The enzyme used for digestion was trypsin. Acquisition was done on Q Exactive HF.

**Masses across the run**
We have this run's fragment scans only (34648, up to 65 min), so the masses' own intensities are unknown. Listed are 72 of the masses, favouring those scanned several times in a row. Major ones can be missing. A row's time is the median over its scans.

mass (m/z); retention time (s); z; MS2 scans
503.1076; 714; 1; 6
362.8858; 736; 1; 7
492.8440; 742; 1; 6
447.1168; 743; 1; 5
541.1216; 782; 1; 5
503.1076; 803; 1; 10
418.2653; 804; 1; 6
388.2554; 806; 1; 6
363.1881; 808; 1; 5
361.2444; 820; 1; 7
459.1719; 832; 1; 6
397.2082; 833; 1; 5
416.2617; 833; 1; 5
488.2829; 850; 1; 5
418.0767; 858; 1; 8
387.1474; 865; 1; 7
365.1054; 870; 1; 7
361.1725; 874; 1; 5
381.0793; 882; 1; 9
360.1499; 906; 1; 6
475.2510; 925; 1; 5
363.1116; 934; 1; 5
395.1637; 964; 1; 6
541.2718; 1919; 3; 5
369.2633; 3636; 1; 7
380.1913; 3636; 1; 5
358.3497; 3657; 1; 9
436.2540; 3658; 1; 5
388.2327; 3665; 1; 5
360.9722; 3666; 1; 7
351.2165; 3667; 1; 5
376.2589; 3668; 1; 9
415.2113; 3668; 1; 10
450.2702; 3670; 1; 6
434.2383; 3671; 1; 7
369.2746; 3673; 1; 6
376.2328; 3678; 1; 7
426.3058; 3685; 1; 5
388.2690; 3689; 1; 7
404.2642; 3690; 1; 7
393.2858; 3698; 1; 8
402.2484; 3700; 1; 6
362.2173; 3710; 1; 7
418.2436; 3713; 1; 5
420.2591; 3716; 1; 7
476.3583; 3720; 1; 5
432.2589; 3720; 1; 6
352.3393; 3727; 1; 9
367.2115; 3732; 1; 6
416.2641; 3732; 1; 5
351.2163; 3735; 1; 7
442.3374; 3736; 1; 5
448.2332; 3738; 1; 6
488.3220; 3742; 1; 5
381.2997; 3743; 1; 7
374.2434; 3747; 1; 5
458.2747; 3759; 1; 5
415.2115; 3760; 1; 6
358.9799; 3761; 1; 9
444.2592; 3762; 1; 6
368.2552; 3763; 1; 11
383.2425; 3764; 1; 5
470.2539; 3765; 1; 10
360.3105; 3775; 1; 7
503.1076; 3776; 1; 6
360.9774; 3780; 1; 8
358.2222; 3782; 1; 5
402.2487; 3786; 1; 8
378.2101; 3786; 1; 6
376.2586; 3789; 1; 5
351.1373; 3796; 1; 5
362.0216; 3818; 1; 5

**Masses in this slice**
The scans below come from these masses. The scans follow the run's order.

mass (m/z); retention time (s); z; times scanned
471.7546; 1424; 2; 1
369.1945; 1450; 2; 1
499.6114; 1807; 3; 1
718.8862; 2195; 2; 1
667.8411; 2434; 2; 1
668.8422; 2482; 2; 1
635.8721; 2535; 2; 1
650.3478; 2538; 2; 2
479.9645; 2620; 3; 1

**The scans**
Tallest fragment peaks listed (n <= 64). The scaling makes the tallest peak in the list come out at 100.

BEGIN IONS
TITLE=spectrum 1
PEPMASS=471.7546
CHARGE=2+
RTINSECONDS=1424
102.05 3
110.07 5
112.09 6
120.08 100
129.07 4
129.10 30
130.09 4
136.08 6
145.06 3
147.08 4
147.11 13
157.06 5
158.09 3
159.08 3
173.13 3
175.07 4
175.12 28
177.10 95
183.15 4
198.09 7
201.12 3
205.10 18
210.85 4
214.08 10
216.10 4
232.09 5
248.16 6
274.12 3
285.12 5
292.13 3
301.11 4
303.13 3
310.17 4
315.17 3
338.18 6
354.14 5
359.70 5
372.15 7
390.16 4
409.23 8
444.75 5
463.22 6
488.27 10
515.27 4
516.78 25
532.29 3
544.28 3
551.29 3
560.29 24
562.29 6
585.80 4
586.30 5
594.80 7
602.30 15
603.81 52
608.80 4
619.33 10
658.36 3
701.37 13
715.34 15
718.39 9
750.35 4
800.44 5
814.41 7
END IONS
Leading candidate: KVFTEYR (95%)
Annotated peaks: 102.05 imm E; 112.09 imm R-NH3; 120.08 imm F; 136.08 imm Y; 158.09 y(1)-NH3; 175.12 y(1); 338.18 y(2); 715.34 y(5); 814.41 y(6)

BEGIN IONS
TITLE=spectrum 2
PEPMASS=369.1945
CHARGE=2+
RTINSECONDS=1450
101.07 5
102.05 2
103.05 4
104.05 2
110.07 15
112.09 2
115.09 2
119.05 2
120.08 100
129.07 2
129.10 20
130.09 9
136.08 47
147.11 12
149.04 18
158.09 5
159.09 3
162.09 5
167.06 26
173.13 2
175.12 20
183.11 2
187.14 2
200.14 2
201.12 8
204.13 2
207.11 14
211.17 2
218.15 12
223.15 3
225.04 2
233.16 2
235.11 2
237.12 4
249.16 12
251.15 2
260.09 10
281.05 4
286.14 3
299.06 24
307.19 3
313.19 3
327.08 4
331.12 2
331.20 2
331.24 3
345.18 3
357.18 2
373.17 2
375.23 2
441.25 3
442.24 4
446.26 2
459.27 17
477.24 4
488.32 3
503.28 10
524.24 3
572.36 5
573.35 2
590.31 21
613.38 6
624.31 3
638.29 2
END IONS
Leading candidate: FSGDIAK (99%)
Annotated peaks: 120.08 imm F; 129.10 y(1)-H2O; 130.09 y(1)-NH3; 147.11 y(1); 200.14 y(2)-H2O; 201.12 y(2)-NH3; 207.11 a(2); 218.15 y(2); 235.11 b(2); 260.09 internal SGD; 286.14 internal GDI; 331.24 y(3); 357.18 internal GDIA; 373.17 internal SGDI; 446.26 y(4); 503.28 y(5); 590.31 y(6)

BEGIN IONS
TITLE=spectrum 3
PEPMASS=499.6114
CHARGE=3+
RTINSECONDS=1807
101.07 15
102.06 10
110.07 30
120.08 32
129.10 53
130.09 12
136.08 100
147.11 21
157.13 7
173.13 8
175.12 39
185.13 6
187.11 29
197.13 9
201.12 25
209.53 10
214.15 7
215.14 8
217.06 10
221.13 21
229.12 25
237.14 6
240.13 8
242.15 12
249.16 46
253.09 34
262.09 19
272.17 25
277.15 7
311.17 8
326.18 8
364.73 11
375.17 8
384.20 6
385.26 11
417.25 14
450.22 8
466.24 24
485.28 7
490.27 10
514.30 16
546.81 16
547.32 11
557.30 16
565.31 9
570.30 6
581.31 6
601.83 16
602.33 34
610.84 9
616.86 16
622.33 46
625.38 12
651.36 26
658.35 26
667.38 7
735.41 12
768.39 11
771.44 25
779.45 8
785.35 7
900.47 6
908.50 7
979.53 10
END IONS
Leading candidate: YLQLAEKHELPR (99%)
Annotated peaks: 101.07 imm Q; 102.06 imm E; 110.07 imm H; 136.08 imm Y; 175.12 y(1); 249.16 a(2); 272.17 y(2); 277.15 b(2); 326.18 y(5)^2; 385.26 y(3); 490.27 y(8)^2; 514.30 y(4); 546.81 y(9)^2; 601.83 y(10)-H2O^2; 602.33 y(10)-NH3^2; 610.84 y(10)^2; 651.36 y(5); 667.38 y(11)^2; 779.45 y(6); 908.50 y(7); 979.53 y(8)
Probably co-isolated: M[Oxidation]NLGVGAYR, charge 2, m/z 498.75; its peaks: 262.09 b(2); 375.17 b(3); 466.24 y(4); 565.31 y(5); 622.33 y(6); 735.41 y(7)

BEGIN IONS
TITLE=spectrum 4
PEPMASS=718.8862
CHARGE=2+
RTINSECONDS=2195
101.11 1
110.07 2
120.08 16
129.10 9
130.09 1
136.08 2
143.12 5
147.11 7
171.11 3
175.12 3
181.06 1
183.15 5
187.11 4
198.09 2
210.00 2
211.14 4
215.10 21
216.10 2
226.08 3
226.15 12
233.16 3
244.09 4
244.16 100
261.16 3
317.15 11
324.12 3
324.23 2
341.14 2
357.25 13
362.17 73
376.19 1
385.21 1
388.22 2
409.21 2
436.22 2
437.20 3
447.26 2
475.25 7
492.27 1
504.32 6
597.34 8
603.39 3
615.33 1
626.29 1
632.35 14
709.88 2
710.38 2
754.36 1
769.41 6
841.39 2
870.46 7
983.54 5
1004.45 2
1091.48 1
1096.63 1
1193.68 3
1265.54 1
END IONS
Leading candidate: ENPLLNPLGTPSGK (65%)
Annotated peaks: 101.11 imm K; 129.10 y(1)-H2O; 130.09 y(1)-NH3; 147.11 y(1); 187.11 y(2)-NH3; 216.10 a(2); 226.08 b(2)-H2O; 244.09 b(2); 324.12 b(3)-NH3; 341.14 b(3); 388.22 y(4); 436.22 b(4)-H2O; 437.20 b(4)-NH3; 492.27 y(10)^2; 597.34 y(12)^2; 709.88 parent-H2O^2; 710.38 parent-NH3^2; 870.46 y(9); 983.54 y(10); 1096.63 y(11); 1193.68 y(12)

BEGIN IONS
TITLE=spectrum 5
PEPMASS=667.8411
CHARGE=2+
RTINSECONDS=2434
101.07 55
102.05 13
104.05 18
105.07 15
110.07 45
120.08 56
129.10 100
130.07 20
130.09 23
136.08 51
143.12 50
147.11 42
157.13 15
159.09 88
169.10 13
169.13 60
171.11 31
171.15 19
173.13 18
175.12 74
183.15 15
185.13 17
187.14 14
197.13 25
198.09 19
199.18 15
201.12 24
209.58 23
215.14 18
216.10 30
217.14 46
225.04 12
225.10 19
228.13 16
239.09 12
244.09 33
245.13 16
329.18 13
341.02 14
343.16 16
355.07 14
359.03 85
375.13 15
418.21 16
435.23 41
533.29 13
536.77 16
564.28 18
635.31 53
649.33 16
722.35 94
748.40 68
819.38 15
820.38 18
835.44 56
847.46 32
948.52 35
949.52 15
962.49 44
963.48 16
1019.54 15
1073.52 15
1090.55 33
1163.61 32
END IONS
Leading candidate: LMQDVIAEPYR (99%)
Annotated peaks: 101.07 imm Q; 102.05 imm E; 104.05 imm M; 136.08 imm Y; 175.12 y(1); 217.14 a(2); 245.13 b(2); 343.16 internal QDV; 375.13 internal MQD; 418.21 y(3)-NH3; 435.23 y(3); 536.77 y(9)-H2O^2; 564.28 y(4); 635.31 y(5); 748.40 y(6); 847.46 y(7); 962.49 y(8); 1073.52 y(9)-NH3; 1090.55 y(9)

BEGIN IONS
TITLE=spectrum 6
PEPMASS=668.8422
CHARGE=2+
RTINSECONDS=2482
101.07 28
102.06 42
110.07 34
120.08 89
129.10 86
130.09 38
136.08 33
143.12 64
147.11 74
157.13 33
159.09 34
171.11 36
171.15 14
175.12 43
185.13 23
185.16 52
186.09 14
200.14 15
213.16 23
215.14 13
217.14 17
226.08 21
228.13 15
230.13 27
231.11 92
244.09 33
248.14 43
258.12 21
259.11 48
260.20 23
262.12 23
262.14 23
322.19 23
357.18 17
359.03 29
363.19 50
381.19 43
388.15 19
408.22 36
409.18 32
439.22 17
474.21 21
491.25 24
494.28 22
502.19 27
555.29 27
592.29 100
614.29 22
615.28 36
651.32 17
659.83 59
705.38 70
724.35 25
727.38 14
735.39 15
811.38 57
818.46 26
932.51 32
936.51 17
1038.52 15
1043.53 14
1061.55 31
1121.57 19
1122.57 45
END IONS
Leading candidate: QFENLLTQTDK (99%)
Annotated peaks: 101.07 a(1); 102.06 imm E; 120.08 imm F; 129.10 y(1)-H2O; 130.09 y(1)-NH3; 147.11 y(1); 200.14 internal NL-CO; 215.14 internal LT; 226.08 internal EN-H2O; 228.13 internal NL; 244.09 internal EN; 248.14 a(2); 258.12 b(2)-H2O; 259.11 b(2)-NH3; 262.14 y(2); 357.18 internal ENL; 363.19 y(3); 388.15 b(3)-NH3; 491.25 y(4); 502.19 b(4)-NH3; 592.29 y(5); 614.29 b(5)-H2O; 615.28 b(5)-NH3; 659.83 parent-H2O^2; 705.38 y(6); 727.38 b(6)-H2O; 818.46 y(7); 932.51 y(8); 1043.53 y(9)-H2O; 1061.55 y(9)

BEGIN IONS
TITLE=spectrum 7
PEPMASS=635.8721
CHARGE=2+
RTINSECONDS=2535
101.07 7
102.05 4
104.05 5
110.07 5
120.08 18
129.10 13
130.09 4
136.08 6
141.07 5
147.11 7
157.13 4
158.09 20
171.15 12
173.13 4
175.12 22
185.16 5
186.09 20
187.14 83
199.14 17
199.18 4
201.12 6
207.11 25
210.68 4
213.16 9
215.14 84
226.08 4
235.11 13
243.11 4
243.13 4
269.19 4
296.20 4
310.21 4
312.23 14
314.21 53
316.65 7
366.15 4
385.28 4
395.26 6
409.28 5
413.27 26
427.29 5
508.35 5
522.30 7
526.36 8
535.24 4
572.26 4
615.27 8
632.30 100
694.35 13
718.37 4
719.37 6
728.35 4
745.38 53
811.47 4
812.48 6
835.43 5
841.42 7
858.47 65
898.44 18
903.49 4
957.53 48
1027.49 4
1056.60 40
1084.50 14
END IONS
Leading candidate: TIVVILPSSGER (99%)
Annotated peaks: 102.05 imm E; 158.09 y(1)-NH3; 171.15 internal VV-CO; 175.12 y(1); 185.16 internal IV-CO; 187.14 a(2); 199.14 internal VV; 213.16 internal IV; 215.14 b(2); 296.20 b(3)-H2O; 312.23 internal IVV; 314.21 b(3); 316.65 y(6)^2; 385.28 a(4); 395.26 b(4)-H2O; 413.27 b(4); 508.35 b(5)-H2O; 526.36 b(5); 535.24 y(5); 615.27 y(6)-NH3; 632.30 y(6); 728.35 y(7)-NH3; 745.38 y(7); 858.47 y(8); 957.53 y(9); 1056.60 y(10)

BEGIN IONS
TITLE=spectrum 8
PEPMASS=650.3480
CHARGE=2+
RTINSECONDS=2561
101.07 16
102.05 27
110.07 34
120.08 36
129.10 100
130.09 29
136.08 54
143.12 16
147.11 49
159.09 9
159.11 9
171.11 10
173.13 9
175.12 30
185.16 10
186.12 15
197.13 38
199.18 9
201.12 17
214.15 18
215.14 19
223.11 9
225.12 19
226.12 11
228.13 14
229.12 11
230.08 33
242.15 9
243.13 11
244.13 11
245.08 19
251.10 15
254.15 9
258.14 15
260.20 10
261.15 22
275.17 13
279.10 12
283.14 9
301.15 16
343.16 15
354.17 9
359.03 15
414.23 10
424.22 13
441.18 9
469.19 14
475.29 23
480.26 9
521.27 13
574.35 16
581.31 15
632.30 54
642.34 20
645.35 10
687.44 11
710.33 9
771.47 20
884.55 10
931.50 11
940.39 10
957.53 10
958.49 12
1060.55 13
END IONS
Leading candidate: DNLAQIEQQIK (90%)
Annotated peaks: 101.07 imm Q; 102.05 imm E; 129.10 y(1)-H2O; 130.09 y(1)-NH3; 147.11 y(1); 230.08 b(2); 260.20 y(2); 343.16 b(3); 645.35 y(5); 957.53 y(8)

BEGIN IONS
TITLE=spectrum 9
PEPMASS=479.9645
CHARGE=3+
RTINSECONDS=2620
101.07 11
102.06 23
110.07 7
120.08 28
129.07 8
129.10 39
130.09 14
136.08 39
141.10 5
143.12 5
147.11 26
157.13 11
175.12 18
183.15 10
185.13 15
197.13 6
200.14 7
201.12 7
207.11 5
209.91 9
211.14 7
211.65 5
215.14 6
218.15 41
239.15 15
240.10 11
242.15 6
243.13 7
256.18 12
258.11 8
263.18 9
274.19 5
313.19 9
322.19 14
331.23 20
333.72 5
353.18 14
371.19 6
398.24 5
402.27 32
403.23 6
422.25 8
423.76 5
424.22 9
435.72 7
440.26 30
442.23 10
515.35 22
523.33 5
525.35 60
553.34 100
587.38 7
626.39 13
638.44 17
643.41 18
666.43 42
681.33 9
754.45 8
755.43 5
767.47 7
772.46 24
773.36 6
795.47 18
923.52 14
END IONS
Leading candidate: VRPSILEQIAIAK (99%)
Annotated peaks: 101.07 imm Q; 102.06 imm E; 120.08 b(2)-NH3^2; 129.10 y(1)-H2O; 130.09 y(1)-NH3; 147.11 y(1); 157.13 internal IA-CO; 185.13 internal IA; 200.14 y(2)-H2O; 201.12 y(2)-NH3; 215.14 internal LE-CO; 218.15 y(2); 239.15 b(2)-NH3; 240.10 internal EQ-H2O; 242.15 internal QI; 243.13 internal LE; 256.18 b(2); 258.11 internal EQ; 313.19 internal QIA; 331.23 y(3); 333.72 b(6)^2; 353.18 internal LEQ-H2O; 371.19 internal LEQ; 398.24 b(7)^2; 402.27 y(4); 422.25 b(4)-H2O; 440.26 b(4); 442.23 internal EQIA; 515.35 y(5); 525.35 a(5); 553.34 b(5); 626.39 y(6)-NH3; 638.44 a(6); 643.41 y(6); 666.43 b(6); 755.43 y(7)-NH3; 767.47 a(7); 772.46 y(7); 795.47 b(7); 923.52 b(8)

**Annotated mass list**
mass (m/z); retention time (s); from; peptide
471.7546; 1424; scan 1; KVFTEYR
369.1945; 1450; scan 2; FSGDIAK
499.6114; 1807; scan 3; YLQLAEKHELPR
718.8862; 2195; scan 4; ENPLLNPLGTPSGK (uncertain)
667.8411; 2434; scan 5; LMQDVIAEPYR
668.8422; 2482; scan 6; QFENLLTQTDK
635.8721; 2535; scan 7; TIVVILPSSGER
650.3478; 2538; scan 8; DNLAQIEQQIK
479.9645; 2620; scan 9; VRPSILEQIAIAK